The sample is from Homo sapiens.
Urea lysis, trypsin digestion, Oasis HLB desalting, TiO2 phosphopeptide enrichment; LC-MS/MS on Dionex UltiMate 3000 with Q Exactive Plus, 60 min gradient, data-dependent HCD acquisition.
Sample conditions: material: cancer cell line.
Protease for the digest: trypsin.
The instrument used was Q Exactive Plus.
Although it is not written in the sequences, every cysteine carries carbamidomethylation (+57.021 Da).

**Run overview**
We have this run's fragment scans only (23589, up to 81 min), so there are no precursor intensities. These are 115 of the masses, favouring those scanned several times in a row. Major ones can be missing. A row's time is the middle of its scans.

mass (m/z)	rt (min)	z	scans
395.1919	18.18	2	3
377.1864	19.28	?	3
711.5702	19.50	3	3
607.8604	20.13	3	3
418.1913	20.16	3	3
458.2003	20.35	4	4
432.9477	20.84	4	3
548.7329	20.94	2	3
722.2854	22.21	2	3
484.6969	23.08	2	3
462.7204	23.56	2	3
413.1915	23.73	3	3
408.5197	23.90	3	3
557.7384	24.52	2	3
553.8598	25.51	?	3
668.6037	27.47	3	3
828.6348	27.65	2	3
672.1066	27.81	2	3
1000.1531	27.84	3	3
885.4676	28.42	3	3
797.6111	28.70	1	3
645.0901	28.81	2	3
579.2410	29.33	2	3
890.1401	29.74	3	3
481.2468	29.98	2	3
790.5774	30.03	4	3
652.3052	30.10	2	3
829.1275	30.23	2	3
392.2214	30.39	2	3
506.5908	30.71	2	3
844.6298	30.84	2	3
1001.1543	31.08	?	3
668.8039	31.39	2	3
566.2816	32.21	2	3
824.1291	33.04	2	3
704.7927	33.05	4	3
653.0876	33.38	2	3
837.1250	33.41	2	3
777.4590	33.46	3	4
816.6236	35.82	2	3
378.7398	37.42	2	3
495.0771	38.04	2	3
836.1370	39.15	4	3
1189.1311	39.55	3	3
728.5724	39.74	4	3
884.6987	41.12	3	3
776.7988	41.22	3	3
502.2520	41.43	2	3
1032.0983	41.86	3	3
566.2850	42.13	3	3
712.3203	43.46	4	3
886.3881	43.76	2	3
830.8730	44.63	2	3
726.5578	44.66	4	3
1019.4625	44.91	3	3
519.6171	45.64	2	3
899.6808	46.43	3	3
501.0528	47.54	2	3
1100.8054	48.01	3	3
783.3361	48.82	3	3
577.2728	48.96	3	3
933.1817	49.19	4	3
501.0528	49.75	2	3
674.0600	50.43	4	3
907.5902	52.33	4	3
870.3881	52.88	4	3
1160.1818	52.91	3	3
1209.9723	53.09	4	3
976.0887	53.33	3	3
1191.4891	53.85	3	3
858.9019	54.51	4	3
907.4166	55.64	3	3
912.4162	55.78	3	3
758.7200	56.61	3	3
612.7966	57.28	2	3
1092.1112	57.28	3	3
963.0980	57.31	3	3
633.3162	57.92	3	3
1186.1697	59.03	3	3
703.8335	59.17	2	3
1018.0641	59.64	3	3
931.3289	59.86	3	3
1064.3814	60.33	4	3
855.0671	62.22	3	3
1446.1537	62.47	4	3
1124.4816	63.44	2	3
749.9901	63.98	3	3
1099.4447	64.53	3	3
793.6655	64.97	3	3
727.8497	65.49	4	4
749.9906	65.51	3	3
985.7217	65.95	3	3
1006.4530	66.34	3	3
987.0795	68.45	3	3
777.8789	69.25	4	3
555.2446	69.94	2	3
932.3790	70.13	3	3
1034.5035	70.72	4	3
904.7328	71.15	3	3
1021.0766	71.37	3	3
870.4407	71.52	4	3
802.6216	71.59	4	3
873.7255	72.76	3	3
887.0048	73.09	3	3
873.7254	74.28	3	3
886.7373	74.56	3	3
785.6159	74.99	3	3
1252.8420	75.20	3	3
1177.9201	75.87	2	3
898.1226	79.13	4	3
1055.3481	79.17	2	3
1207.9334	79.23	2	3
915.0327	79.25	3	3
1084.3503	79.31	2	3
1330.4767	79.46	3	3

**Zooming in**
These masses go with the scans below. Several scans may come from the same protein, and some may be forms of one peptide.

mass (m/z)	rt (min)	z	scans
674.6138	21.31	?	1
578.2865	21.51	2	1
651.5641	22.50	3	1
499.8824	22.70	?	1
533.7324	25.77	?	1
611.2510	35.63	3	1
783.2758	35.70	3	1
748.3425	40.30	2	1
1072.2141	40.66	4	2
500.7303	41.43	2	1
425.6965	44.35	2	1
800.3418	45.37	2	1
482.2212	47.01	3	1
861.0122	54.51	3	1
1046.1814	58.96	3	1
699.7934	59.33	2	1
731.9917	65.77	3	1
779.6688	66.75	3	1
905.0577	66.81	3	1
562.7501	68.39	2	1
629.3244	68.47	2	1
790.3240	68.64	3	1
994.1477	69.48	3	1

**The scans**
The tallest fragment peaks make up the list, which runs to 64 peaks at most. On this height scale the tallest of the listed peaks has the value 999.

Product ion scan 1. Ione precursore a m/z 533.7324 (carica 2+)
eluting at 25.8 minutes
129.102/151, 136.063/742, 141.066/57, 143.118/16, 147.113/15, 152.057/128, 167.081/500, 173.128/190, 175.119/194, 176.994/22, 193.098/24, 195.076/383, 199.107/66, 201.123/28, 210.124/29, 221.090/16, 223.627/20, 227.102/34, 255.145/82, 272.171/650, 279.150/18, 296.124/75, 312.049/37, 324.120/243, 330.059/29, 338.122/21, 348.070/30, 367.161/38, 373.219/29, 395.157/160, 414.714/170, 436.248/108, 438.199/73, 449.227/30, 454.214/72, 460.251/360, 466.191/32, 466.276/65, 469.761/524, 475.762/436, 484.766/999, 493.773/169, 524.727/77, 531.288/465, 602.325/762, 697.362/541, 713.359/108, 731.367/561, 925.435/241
Annotated peaks:
175.119  y1+
272.171  y2+
373.219  y3+
460.251  y4+
531.288  y5+
602.325  y6+
731.367  y7+
414.714  y8++
255.145  y2-NH3+
713.359  y7-H2O+
449.227  y9-H3PO4++
141.066  b2-H3PO4+
367.161  b4-H3PO4+
438.199  b5-H3PO4+
524.727  parent-H2O++
Hits:
1. AS[+79.9663]PEAASTPR (confidence 99%)
Source protein: Protein PML (PML, P29590)

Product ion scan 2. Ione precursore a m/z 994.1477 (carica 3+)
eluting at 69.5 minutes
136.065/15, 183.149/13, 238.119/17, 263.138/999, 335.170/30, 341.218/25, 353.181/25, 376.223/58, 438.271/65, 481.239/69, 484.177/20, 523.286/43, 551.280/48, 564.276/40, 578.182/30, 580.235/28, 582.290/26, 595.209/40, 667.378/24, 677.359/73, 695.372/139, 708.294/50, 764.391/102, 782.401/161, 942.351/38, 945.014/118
Annotated peaks:
263.138  y2+
376.223  y3+
353.181  b4+
481.239  b5+
582.290  b6+
695.372  b7+
782.401  b8+
335.170  b4-H2O+
564.276  b6-H2O+
677.359  b7-H2O+
764.391  b8-H2O+
667.378  a7+
Hits:
1. PGPTQTLSPNGENNNDIIQDNNGTIIPF (confidence 90%)
Source protein: Microtubule-associated protein RP/EB family member 2 (MAPRE2, Q15555)

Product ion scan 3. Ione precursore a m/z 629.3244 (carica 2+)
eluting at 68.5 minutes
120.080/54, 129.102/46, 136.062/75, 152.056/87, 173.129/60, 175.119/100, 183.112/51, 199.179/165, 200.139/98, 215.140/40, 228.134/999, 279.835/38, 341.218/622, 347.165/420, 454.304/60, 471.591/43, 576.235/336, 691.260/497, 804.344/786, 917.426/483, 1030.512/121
Annotated peaks:
175.119  y1+
347.165  y3+
576.235  y5+
691.260  y6+
804.344  y7+
917.426  y8+
1030.512  y9+
228.134  b2+
341.218  b3+
454.304  b4+
200.139  a2+
Hits:
1. [+43.0058]-AILILDNDGDR (confidence 85%)
Source protein: Coatomer subunit zeta-1 (COPZ1, P61923)

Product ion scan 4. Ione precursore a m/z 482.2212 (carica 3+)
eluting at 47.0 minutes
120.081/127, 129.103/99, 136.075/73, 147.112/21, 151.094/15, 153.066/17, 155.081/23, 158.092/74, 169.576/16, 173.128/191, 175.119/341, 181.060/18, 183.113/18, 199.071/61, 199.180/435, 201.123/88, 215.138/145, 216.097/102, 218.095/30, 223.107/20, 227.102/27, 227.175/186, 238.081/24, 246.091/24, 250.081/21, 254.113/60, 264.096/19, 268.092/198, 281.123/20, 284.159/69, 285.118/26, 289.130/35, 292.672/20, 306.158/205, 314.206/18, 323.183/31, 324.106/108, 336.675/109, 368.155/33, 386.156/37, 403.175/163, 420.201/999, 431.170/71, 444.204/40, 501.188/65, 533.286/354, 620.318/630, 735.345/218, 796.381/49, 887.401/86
Annotated peaks:
175.119  y1+
306.158  y2+
420.201  y3+
533.286  y4+
620.318  y5+
735.345  y6+
227.175  b2+
314.206  b3+
158.092  y1-NH3+
289.130  y2-NH3+
403.175  y3-NH3+
199.180  a2+
173.128  int. LS-CO
183.113  int. LS-H2O
201.123  int. LS
216.097  int. SQ
218.095  int. NM-CO
246.091  int. NM
Hits:
1. ILSQS[+79.9663]TDSLNMR (confidence 85%)
2. ILS[+79.9663]QSTDSLNMR (confidence 10%)
3. ILSQST[+79.9663]DSLNMR (confidence 5%)
These differ only in where the modification sits.
Source protein: Rho guanine nucleotide exchange factor 2 (ARHGEF2, Q92974)

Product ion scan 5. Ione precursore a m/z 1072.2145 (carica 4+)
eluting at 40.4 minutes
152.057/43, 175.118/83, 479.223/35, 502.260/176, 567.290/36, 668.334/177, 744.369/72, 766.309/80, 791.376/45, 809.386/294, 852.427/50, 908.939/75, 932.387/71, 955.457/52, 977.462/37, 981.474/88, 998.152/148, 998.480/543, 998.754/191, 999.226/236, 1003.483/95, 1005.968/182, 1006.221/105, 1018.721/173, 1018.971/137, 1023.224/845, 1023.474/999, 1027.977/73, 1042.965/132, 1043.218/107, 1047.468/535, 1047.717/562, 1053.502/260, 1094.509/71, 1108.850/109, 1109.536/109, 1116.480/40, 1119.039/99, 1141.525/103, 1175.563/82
Annotated peaks:
175.118  y1+
502.260  y4+
766.309  y6+
809.386  b7+
567.290  b10++
744.369  b13++
908.939  b16++
1119.039  b20++
955.457  b26+++
998.152  b27+++
668.334  y6-H3PO4+
932.387  y8-H3PO4+
791.376  b7-H2O+
1047.717  parent-H3PO4++++
Hits:
1. SPRPQQDPARPQEPTMPPPETPSEGRQPS[+79.9663]PS[+79.9663]PS[+79.9663]PTER (confidence 40%)
2. SPRPQQDPARPQEPTMPPPET[+79.9663]PSEGRQPSPS[+79.9663]PS[+79.9663]PTER (confidence 15%)
3. SPRPQQDPARPQEPTMPPPET[+79.9663]PSEGRQPS[+79.9663]PSPS[+79.9663]PTER (confidence 15%)
4. SPRPQQDPARPQEPTMPPPETPS[+79.9663]EGRQPSPS[+79.9663]PS[+79.9663]PTER (confidence 10%)
These differ only in where the modification sits.
Source protein: Protein PML (PML, P29590), if the peptide is right

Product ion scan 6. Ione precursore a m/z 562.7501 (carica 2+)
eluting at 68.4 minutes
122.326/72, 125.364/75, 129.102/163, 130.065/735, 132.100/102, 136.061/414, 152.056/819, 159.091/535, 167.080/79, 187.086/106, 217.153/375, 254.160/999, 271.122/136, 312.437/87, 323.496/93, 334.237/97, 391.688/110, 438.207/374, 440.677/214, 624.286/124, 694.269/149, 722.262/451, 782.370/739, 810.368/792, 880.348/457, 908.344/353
Annotated peaks:
217.153  y2+
254.160  b2+
722.262  b5+
908.344  b6+
438.207  b4-H3PO4+
624.286  b5-H3PO4+
810.368  b6-H3PO4+
694.269  a5+
880.348  a6+
159.091  imm W
Hits:
1. RPS[+79.9663]DWWVV (confidence 99%)
Source protein: Centromere protein C (CENPC, Q03188)

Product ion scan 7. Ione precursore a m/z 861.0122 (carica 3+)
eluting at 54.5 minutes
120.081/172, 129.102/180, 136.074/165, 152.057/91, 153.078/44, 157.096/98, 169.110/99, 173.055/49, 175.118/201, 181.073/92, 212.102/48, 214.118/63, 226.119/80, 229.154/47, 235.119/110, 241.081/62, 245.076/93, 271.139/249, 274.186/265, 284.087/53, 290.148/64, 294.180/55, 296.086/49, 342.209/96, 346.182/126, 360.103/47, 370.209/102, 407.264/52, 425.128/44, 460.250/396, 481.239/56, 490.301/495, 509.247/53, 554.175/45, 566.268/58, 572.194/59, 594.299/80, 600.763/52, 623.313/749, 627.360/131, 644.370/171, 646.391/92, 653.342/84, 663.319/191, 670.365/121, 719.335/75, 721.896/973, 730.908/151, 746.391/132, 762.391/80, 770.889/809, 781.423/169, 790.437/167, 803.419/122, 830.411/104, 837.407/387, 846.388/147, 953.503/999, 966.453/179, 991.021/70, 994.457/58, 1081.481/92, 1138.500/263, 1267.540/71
Annotated peaks:
175.118  y1+
274.186  y2+
460.250  y4+
623.313  y5+
837.407  y7+
966.453  y8+
1081.481  y9+
1138.500  y10+
1267.540  y11+
157.096  b2+
271.139  b3+
370.209  b4+
481.239  b5-NH3+
129.102  a2+
360.103  int. DED
120.081  imm F
136.074  imm Y
Hits:
1. GVNVQFES[+79.9663]DEEEGDEDVYGEVR (confidence 99%)
Source protein: U5 small nuclear ribonucleoprotein 200 kDa helicase (SNRNP200, O75643)

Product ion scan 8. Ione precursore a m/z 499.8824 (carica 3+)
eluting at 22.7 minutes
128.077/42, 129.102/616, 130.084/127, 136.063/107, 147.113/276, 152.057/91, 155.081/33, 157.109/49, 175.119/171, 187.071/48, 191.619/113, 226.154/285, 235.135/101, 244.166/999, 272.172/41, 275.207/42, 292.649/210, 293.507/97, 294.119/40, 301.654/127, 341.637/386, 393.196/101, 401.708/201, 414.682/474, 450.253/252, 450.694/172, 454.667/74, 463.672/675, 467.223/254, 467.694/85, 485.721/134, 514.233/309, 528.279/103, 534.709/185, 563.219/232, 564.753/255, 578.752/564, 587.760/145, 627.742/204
Annotated peaks:
147.113  y1+
244.166  y2+
157.109  b2++
341.637  b5++
463.672  b7++
534.709  b9++
563.219  b10++
627.742  b11++
129.102  y1-H2O+
130.084  y1-NH3+
226.154  y2-H2O+
191.619  b3-H3PO4++
235.135  b4-H3PO4++
292.649  b5-H3PO4++
414.682  b7-H3PO4++
454.667  b7-H2O++
485.721  b9-H3PO4++
514.233  b10-H3PO4++
578.752  b11-H3PO4++
467.223  parent-H3PO4+++
187.071  int. DA
Hits:
1. RRS[+79.9663]SDEDAAGEPK (confidence 60%)
2. RRSS[+79.9663]DEDAAGEPK (confidence 35%)
These differ only in where the modification sits.
Source protein: DNA-directed RNA polymerase III subunit RPC3 (POLR3C, Q9BUI4)

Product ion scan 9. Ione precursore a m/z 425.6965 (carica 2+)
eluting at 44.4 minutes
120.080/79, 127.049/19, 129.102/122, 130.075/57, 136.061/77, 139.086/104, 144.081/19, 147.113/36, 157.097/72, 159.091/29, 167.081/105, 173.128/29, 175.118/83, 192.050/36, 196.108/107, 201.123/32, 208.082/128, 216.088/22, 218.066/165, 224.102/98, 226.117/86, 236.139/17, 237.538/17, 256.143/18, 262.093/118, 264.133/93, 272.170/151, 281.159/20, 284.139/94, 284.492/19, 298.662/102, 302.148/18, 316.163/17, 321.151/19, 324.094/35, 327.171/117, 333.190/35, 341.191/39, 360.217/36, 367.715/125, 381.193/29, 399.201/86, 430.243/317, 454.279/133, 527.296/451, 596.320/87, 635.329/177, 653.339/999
Annotated peaks:
147.113  y1+
333.190  y2+
430.243  y3+
527.296  y4+
157.097  b2+
324.094  b3+
316.163  y2-NH3+
596.320  y5-H3PO4+
298.662  y5-H3PO4++
653.339  y6-H3PO4+
327.171  y6-H3PO4++
139.086  b2-H2O+
226.117  b3-H3PO4+
129.102  a2+
256.143  int. PW-CO
284.139  int. PW
381.193  int. PPW
159.091  imm W
Hits:
1. VGS[+79.9663]PPWK (confidence 99%)
Source protein: RPA-interacting protein (RPAIN, Q86UA6)

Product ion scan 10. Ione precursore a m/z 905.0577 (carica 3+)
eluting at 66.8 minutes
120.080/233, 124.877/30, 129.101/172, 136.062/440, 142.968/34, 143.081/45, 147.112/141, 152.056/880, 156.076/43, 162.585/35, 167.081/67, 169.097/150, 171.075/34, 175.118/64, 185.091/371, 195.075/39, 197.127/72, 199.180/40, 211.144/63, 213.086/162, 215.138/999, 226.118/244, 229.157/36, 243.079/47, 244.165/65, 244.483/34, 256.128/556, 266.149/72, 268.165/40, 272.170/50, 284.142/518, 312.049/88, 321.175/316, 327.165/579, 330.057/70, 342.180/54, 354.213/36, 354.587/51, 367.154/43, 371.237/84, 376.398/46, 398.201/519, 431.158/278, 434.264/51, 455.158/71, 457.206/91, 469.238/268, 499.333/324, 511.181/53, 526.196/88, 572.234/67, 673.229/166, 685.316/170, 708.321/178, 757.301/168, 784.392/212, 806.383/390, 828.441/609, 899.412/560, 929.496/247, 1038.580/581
Annotated peaks: nothing assigned
Hits: unassigned

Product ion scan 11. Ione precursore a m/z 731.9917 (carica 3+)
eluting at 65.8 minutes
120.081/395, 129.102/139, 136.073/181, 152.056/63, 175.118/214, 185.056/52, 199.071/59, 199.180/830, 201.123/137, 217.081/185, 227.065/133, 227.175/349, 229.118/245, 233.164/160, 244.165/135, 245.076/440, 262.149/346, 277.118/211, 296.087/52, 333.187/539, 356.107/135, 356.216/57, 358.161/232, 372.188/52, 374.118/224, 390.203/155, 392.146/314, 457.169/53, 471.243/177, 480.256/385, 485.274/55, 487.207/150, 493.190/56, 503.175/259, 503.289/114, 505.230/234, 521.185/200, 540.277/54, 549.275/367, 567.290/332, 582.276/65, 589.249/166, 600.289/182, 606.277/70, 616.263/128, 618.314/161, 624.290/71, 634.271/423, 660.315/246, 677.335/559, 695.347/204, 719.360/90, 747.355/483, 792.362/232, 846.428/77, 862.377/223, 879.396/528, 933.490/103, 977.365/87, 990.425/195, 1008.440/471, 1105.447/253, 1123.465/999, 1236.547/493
Annotated peaks:
175.118  y1+
262.149  y2+
333.187  y3+
480.256  y4+
977.365  y8+
862.377  y14++
227.175  b2+
356.216  b3+
471.243  b4+
600.289  b5+
747.355  b6+
549.275  y5-H3PO4+
677.335  y6-H3PO4+
792.362  y7-H3PO4+
879.396  y8-H3PO4+
1008.440  y9-H3PO4+
1123.465  y10-H3PO4+
1236.547  y11-H3PO4+
582.276  b5-H2O+
199.180  a2+
719.360  a6+
199.071  int. ES-H2O
201.123  int. ID-CO
217.081  int. ES
227.065  int. ED-H2O
229.118  int. ID
245.076  int. ED
277.118  int. EF
356.107  int. EDE-H2O
358.161  int. IED
372.188  int. EFI-H2O
374.118  int. EDE
390.203  int. EFI
392.146  int. DEF
503.289  int. EFII
505.230  int. DEFI
521.185  int. EDEF
120.081  imm F
Hits:
1. LIEDEFIIDESDQS[+79.9663]FASR (confidence 70%)
2. LIEDEFIIDES[+79.9663]DQSFASR (confidence 25%)
These differ only in where the modification sits.
Source protein: Centromere protein C (CENPC, Q03188)

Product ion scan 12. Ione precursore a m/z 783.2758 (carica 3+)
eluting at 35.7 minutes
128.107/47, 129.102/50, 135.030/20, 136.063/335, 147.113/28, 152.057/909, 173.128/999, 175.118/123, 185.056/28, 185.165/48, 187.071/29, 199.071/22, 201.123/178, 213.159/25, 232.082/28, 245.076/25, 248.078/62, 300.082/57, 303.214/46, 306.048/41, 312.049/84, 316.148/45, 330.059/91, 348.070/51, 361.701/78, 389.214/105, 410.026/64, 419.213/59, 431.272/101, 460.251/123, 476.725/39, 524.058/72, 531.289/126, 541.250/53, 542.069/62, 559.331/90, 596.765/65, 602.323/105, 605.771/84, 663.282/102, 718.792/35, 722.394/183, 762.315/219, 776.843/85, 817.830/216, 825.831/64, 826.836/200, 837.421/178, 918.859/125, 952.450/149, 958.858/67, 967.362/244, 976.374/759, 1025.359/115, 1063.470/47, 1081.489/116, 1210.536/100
Annotated peaks:
175.118  y1+
303.214  y2+
431.272  y3+
559.331  y4+
722.394  y5+
361.701  y5++
837.421  y6+
419.213  y6++
952.450  y7+
476.725  y7++
1081.489  y8+
541.250  y8++
1210.536  y9+
605.771  y9++
663.282  y10++
201.123  b2+
316.148  b3+
1063.470  y8-H2O+
596.765  y9-H2O++
718.792  y11-H2O++
762.315  y12-H3PO4++
826.836  y13-H3PO4++
1025.359  y16-H3PO4++
173.128  a2+
245.076  int. DE
Hits:
1. SLDS[+79.9663]DES[+79.9663]EDEEDDYQQKR (confidence 99%)
Source protein: 28 kDa heat- and acid-stable phosphoprotein (PDAP1, Q13442)

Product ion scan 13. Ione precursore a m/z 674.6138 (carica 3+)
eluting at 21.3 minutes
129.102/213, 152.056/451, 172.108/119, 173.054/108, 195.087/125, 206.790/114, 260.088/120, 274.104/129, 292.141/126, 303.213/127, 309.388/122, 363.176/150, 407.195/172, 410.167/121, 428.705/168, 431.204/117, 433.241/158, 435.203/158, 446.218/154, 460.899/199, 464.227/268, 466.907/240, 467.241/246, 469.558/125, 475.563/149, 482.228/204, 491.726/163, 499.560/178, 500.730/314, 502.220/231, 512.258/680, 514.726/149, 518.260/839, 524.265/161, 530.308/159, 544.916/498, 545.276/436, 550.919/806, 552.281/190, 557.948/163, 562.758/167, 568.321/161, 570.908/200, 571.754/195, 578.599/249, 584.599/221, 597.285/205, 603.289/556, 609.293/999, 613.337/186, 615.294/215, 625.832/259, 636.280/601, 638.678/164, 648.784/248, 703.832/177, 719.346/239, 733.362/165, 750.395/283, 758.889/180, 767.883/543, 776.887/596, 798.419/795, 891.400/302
Annotated peaks:
303.213  y2+
173.054  b2+
274.104  b3+
636.280  b7+
891.400  b10+
514.726  b11++
571.754  b13++
129.102  y1-H2O+
530.308  y5-H3PO4+
410.167  b5-H2O+
648.784  b15-H3PO4++
Hits:
1. GDTPGHATPGHGGAT[+79.9663]SS[+79.9663]ARK (confidence 20%)
2. GDTPGHATPGHGGAT[+79.9663]S[+79.9663]SARK (confidence 20%)
These differ only in where the modification sits.
Source protein: Splicing factor 3B subunit 1 (SF3B1, O75533), if the peptide is right

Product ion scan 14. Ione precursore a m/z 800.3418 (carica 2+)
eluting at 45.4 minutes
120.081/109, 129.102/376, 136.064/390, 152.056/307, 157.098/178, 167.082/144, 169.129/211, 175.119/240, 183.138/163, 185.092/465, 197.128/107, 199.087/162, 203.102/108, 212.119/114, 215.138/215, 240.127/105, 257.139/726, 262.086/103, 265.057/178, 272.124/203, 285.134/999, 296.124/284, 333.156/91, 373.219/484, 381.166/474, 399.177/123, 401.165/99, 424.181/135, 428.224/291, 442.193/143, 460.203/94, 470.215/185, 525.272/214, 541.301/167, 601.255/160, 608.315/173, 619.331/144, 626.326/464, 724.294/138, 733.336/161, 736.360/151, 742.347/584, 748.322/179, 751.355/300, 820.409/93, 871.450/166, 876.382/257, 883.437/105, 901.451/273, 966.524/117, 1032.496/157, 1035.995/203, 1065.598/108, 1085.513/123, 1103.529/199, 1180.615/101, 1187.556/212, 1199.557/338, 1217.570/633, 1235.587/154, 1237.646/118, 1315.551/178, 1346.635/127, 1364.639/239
Annotated peaks:
175.119  y1+
373.219  y3+
1315.551  y11+
285.134  b2+
399.177  b3+
470.215  b4+
601.255  b5+
748.322  b6+
876.382  b7+
626.326  y6-H3PO4+
901.451  y8-H3PO4+
1032.496  y9-H3PO4+
1103.529  y10-H3PO4+
1217.570  y11-H3PO4+
1364.639  y12-H3PO4+
381.166  b3-H2O+
257.139  a2+
751.355  parent-H3PO4++
157.098  int. PS-CO
167.082  int. PS-H2O
185.092  int. PS
265.057  int. S[+79.9663]P
333.156  int. FNA
120.081  imm F
Hits:
1. HFNAMFQPSS[+79.9663]PTR (confidence 90%)
2. HFNAMFQPS[+79.9663]SPTR (confidence 10%)
These differ only in where the modification sits.
Source protein: General transcription factor 3C polypeptide 2 (GTF3C2, Q8WUA4)

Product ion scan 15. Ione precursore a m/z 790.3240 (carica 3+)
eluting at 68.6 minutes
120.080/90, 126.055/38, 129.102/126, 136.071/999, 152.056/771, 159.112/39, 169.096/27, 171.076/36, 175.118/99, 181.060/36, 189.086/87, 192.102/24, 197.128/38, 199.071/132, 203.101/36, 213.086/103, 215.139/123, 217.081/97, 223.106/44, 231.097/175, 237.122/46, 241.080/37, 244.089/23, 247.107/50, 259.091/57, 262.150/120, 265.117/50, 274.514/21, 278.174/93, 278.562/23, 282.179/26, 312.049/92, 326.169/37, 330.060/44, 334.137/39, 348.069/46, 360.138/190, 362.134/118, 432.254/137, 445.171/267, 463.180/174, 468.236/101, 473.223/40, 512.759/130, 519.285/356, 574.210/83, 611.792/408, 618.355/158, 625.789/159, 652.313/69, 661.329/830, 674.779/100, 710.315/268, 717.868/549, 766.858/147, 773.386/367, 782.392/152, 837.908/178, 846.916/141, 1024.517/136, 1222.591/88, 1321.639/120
Annotated peaks:
175.118  y1+
262.150  y2+
432.254  y4+
519.285  y5+
618.355  y6+
217.081  b2+
1024.517  y10-H3PO4+
512.759  y10-H3PO4++
710.315  y13-H3PO4++
766.858  y14-H3PO4++
199.071  b2-H2O+
362.134  b3-H2O+
463.180  b4-H2O+
189.086  a2+
360.138  int. TEE
473.223  int. TEEI
Hits:
1. ESYTEEIVS[+79.9663]EAES[+79.9663]HVSGISR (confidence 90%)
Source protein: Deoxynucleotidyltransferase terminal-interacting protein 2 (DNTTIP2, Q5QJE6)

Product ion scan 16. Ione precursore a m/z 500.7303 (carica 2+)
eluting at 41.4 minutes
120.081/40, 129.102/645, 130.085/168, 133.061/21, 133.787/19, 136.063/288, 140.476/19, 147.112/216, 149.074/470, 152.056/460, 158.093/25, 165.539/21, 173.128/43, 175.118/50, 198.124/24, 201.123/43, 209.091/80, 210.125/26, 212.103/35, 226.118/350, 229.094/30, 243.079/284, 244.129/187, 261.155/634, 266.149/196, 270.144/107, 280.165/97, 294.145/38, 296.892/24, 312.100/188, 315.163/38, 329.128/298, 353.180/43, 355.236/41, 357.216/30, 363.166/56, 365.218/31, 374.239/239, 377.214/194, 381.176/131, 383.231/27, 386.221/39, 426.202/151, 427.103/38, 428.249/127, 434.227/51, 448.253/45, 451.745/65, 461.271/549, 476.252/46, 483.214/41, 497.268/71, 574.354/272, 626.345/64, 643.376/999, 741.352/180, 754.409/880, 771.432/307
Annotated peaks:
147.112  y1+
261.155  y2+
374.239  y3+
461.271  y4+
574.354  y5+
741.352  y6+
427.103  b3+
129.102  y1-H2O+
130.085  y1-NH3+
244.129  y2-NH3+
357.216  y3-NH3+
643.376  y6-H3PO4+
771.432  y7-H3PO4+
386.221  y7-H3PO4++
426.202  y7-H2O++
243.079  b2-NH3+
329.128  b3-H3PO4+
451.745  parent-H3PO4++
173.128  int. LS-CO
201.123  int. LS
315.163  int. SLN
428.249  int. LSLN
Hits:
1. MQS[+79.9663]LSLNK (confidence 99%)
Source protein: 28 kDa heat- and acid-stable phosphoprotein (PDAP1, Q13442)

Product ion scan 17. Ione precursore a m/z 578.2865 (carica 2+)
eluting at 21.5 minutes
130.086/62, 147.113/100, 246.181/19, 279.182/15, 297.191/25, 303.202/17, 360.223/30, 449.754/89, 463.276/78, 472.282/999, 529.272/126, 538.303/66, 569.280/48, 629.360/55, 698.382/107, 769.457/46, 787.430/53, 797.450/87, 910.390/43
Annotated peaks:
147.113  y1+
246.181  y2+
472.282  b4+
910.390  b8+
130.086  y1-NH3+
Hits:
1. LEKTDGS[+79.9663]VVK (confidence 35%)
2. KCLVT[+79.9663]GGNVK (confidence 25%)
3. LEKT[+79.9663]DGSVVK (confidence 10%)
Source protein: Neurabin-1 (PPP1R9A, Q9ULJ8), if the peptide is right

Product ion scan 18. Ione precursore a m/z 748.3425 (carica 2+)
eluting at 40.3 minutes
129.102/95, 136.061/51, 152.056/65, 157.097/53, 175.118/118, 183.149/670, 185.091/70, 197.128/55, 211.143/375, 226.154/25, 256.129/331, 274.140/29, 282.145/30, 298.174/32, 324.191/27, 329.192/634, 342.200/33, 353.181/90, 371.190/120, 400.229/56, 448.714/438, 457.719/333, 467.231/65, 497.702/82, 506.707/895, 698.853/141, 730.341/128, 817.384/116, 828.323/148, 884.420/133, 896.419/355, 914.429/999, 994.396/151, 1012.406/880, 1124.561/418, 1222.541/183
Annotated peaks:
175.118  y1+
329.192  y3+
828.323  y8+
1012.406  y10+
506.707  y10++
1222.541  y12+
274.140  b3+
371.190  b4+
730.341  y8-H3PO4+
817.384  y9-H3PO4+
914.429  y10-H3PO4+
994.396  y10-H2O+
457.719  y10-H3PO4++
497.702  y10-H2O++
1124.561  y12-H3PO4+
256.129  b3-H2O+
353.181  b4-H2O+
157.097  int. PS-CO
183.149  int. PL-CO
185.091  int. PS
197.128  int. VP
211.143  int. PL
298.174  int. LPS
Hits:
1. SSVPLPSGSTSS[+79.9663]PGR (confidence 75%)
2. SSVPLPSGSTS[+79.9663]SPGR (confidence 10%)
3. SSVPLPSGS[+79.9663]TSSPGR (confidence 5%)
4. SSVPLPSGST[+79.9663]SSPGR (confidence 5%)
These differ only in where the modification sits.
Source protein: Sorting nexin-17 (SNX17, Q15036)

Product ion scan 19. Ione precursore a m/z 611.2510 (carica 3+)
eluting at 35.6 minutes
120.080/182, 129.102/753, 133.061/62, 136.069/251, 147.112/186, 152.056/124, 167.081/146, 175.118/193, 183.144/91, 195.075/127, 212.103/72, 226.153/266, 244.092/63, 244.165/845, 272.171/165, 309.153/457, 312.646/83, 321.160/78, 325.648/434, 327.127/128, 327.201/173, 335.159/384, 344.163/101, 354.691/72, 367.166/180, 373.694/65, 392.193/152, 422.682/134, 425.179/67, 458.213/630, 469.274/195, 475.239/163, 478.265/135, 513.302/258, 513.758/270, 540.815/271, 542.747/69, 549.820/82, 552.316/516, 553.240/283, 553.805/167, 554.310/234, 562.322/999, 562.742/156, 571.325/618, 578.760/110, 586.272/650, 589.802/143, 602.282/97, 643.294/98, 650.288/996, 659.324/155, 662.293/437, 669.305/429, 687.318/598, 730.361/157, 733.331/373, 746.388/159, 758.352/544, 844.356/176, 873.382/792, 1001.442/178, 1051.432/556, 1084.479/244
Annotated peaks:
147.112  y1+
244.165  y2+
425.179  y3+
553.240  y5+
650.288  y6+
325.648  y6++
458.213  b3+
586.272  b4+
687.318  b5+
344.163  b5++
758.352  b6+
873.382  b7+
1001.442  b8+
129.102  y1-H2O+
226.153  y2-H2O+
327.201  y3-H3PO4+
552.316  y6-H3PO4+
733.331  y7-H3PO4+
367.166  y7-H3PO4++
669.305  b5-H2O+
335.159  b5-H2O++
1084.479  b9-H3PO4+
542.747  b9-H3PO4++
659.324  a5+
730.361  a6+
244.092  int. DQ
Hits:
1. RWDQTADQT[+79.9663]PGAT[+79.9663]PK (confidence 99%)
Source protein: Splicing factor 3B subunit 1 (SF3B1, O75533)

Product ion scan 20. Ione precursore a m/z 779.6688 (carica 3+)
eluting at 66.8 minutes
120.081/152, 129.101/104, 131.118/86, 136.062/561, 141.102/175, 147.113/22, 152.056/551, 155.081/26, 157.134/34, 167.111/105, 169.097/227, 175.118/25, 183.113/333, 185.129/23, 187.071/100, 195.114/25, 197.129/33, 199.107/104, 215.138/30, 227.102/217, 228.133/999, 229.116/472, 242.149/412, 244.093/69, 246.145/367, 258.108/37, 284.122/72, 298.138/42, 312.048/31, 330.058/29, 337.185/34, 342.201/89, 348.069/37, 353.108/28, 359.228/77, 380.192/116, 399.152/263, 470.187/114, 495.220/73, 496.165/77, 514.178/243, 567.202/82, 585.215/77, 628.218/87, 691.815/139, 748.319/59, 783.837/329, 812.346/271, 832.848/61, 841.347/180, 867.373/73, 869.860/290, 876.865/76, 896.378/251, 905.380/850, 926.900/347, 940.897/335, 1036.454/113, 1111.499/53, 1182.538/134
Annotated peaks:
246.145  y2+
359.228  y3+
169.097  b2+
298.138  b3+
470.187  b5+
585.215  b6+
1182.538  b11+
691.815  b13++
228.133  y2-H2O+
229.116  y2-NH3+
342.201  y3-NH3+
567.202  b6-H2O+
783.837  b15-H3PO4++
812.346  b16-H3PO4++
876.865  b17-H3PO4++
905.380  b18-H3PO4++
940.897  b19-H3PO4++
141.102  a2+
242.149  int. GAL
244.093  int. GEG
258.108  int. EGA
284.122  int. PEG
399.152  int. PEGD
514.178  int. PEGDD
120.081  imm F
Hits:
1. APEGDDFLSLHAES[+79.9663]DGEGALQV (confidence 95%)
Source protein: Splicing factor, arginine/serine-rich 19 (SCAF1, Q9H7N4)

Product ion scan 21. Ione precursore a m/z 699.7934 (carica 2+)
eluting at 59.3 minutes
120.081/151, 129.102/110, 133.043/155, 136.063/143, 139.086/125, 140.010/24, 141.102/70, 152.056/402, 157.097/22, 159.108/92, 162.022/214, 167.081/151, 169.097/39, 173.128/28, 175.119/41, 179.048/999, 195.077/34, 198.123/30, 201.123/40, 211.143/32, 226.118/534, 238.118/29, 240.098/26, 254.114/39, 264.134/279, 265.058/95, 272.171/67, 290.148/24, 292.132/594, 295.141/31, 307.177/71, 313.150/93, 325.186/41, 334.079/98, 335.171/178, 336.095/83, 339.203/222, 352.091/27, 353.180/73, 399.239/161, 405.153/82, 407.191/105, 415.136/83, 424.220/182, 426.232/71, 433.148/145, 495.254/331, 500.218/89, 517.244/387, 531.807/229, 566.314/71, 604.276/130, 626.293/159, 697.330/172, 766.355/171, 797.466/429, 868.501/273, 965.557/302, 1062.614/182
Annotated peaks:
179.048  y1+
292.132  y2+
517.244  y4+
604.276  y5+
265.058  b2+
352.091  b3+
500.218  y4-NH3+
167.081  b2-H3PO4+
254.114  b3-H3PO4+
334.079  b3-H2O+
353.180  b4-H3PO4+
433.148  b4-H2O+
424.220  b5-H3PO4+
495.254  b6-H3PO4+
626.293  b7-H3PO4+
697.330  b8-H3PO4+
140.010  a1+
295.141  int. SPQ-H2O
313.150  int. SPQ
339.203  int. PQL
426.232  int. SPQL
133.043  imm C(cam)
Hits:
1. S[+79.9663]PSVAAMASPQLC (confidence 99%)
Source protein: Isoform 2 of 3-mercaptopyruvate sulfurtransferase (MPST, P25325-2)

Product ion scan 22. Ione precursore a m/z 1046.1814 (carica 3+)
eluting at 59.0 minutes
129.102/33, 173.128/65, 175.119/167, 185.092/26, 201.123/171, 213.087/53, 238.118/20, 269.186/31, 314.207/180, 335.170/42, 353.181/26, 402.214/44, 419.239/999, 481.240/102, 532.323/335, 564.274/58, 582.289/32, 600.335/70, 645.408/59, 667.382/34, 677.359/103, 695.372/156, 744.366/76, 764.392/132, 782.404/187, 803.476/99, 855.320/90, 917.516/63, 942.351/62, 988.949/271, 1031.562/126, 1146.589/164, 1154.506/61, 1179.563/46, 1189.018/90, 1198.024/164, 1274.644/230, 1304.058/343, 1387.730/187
Against scan 2, the neutral mass is about 156.10 Da heavier. Recurring here: scan 2's b4+, b5+, b6+, b7+ and b8+. Moved by the same mass: that scan's y2+ to 419.239 (y3+ here), y3+ to 532.323 (y4+ here).
Annotated peaks:
175.119  y1+
419.239  y3+
532.323  y4+
645.408  y5+
803.476  y7+
917.516  y8+
1031.562  y9+
1146.589  y10+
1274.644  y11+
1387.730  y12+
353.181  b4+
481.240  b5+
582.289  b6+
695.372  b7+
782.404  b8+
1179.563  b12+
402.214  y3-NH3+
335.170  b4-H2O+
564.274  b6-H2O+
677.359  b7-H2O+
764.392  b8-H2O+
173.128  int. LS-CO
185.092  int. SP
201.123  int. LS
Hits:
1. PGPTQTLSPNGENNNDIIQDNNGTIIPFR (confidence 99%)
Source protein: Microtubule-associated protein RP/EB family member 2 (MAPRE2, Q15555)

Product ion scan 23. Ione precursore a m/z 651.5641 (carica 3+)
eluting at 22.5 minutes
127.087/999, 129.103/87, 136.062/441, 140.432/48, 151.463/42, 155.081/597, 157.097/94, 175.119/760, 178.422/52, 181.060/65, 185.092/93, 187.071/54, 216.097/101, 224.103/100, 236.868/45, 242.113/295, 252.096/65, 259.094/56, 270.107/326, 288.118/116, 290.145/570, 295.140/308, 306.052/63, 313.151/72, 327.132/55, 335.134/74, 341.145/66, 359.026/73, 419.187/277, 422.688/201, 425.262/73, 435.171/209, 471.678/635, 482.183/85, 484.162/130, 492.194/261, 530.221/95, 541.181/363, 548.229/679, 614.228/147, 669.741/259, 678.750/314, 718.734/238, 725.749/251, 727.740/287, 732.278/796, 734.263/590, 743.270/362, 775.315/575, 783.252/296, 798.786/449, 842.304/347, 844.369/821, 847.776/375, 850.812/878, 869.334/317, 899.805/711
Annotated peaks:
175.119  y1+
290.145  y2+
419.187  y3+
548.229  y4+
484.162  y7++
541.181  y8++
727.740  y11++
899.805  y14++
155.081  b2+
242.113  b3+
530.221  y4-H2O+
732.278  y6-H3PO4+
869.334  y7-H3PO4+
435.171  y7-H3PO4++
492.194  y8-H3PO4++
614.228  y10-H3PO4++
678.750  y11-H3PO4++
718.734  y11-H2O++
743.270  y12-H3PO4++
783.252  y12-H2O++
847.776  y13-NH3++
850.812  y14-H3PO4++
224.103  b3-H2O+
482.183  b5-NH3+
127.087  a2+
157.097  int. PS-CO
185.092  int. PS
216.097  int. SQ
259.094  int. EE
295.140  int. PSQ-H2O
313.151  int. PSQ
Hits:
1. GPSQEEEDNHS[+79.9663]DEEDR (confidence 99%)
Source protein: Zinc finger CCCH domain-containing protein 18 (ZC3H18, Q86VM9)

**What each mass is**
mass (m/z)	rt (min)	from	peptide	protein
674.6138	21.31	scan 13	GDTPGHATPGHGGAT[+79.9663]SS[+79.9663]ARK (only a guess)	SF3B1, if the peptide is right
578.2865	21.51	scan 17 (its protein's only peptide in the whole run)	LEKTDGS[+79.9663]VVK (only a guess)	PPP1R9A, if the peptide is right (rests on one peptide)
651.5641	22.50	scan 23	GPSQEEEDNHS[+79.9663]DEEDR	ZC3H18
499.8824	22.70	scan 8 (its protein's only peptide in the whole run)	RRS[+79.9663]SDEDAAGEPK (site uncertain)	POLR3C (rests on one peptide)
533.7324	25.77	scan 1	AS[+79.9663]PEAASTPR	PML
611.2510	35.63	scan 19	RWDQTADQT[+79.9663]PGAT[+79.9663]PK	SF3B1
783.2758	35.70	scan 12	SLDS[+79.9663]DES[+79.9663]EDEEDDYQQKR	PDAP1
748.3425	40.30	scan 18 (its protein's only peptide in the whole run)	SSVPLPSGSTSS[+79.9663]PGR (site uncertain)	SNX17 (rests on one peptide)
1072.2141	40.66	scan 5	SPRPQQDPARPQEPTMPPPETPSEGRQPS[+79.9663]PS[+79.9663]PS[+79.9663]PTER (only a guess)	PML, if the peptide is right
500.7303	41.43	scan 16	MQS[+79.9663]LSLNK	PDAP1
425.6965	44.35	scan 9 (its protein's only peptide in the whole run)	VGS[+79.9663]PPWK	RPAIN (rests on one peptide)
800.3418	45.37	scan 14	HFNAMFQPSS[+79.9663]PTR (site uncertain)	GTF3C2
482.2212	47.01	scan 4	ILSQS[+79.9663]TDSLNMR (site uncertain)	ARHGEF2
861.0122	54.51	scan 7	GVNVQFES[+79.9663]DEEEGDEDVYGEVR	SNRNP200
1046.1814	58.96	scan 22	PGPTQTLSPNGENNNDIIQDNNGTIIPFR	MAPRE2
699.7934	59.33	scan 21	S[+79.9663]PSVAAMASPQLC	MPST
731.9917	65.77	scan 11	LIEDEFIIDESDQS[+79.9663]FASR (site uncertain)	CENPC
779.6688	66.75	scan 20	APEGDDFLSLHAES[+79.9663]DGEGALQV	SCAF1
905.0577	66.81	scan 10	unlabelled	-
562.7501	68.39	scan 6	RPS[+79.9663]DWWVV	CENPC
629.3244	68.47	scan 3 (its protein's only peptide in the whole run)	[+43.0058]-AILILDNDGDR	COPZ1 (rests on one peptide)
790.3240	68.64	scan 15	ESYTEEIVS[+79.9663]EAES[+79.9663]HVSGISR	DNTTIP2
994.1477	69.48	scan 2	PGPTQTLSPNGENNNDIIQDNNGTIIPF	MAPRE2

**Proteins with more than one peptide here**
- Scans 2 and 22: 2 peptides of Microtubule-associated protein RP/EB family member 2 (MAPRE2, Q15555). These scans cover residues 2-30 of its 327 residues.
- Scans 6 and 11: 2 peptides of Centromere protein C (CENPC, Q03188). These scans cover residues 298-315 and 526-533 of its 943 residues.
- Scans 12 and 16: 2 peptides of 28 kDa heat- and acid-stable phosphoprotein (PDAP1, Q13442). These scans cover residues 57-74 and 174-181 of its 181 residues.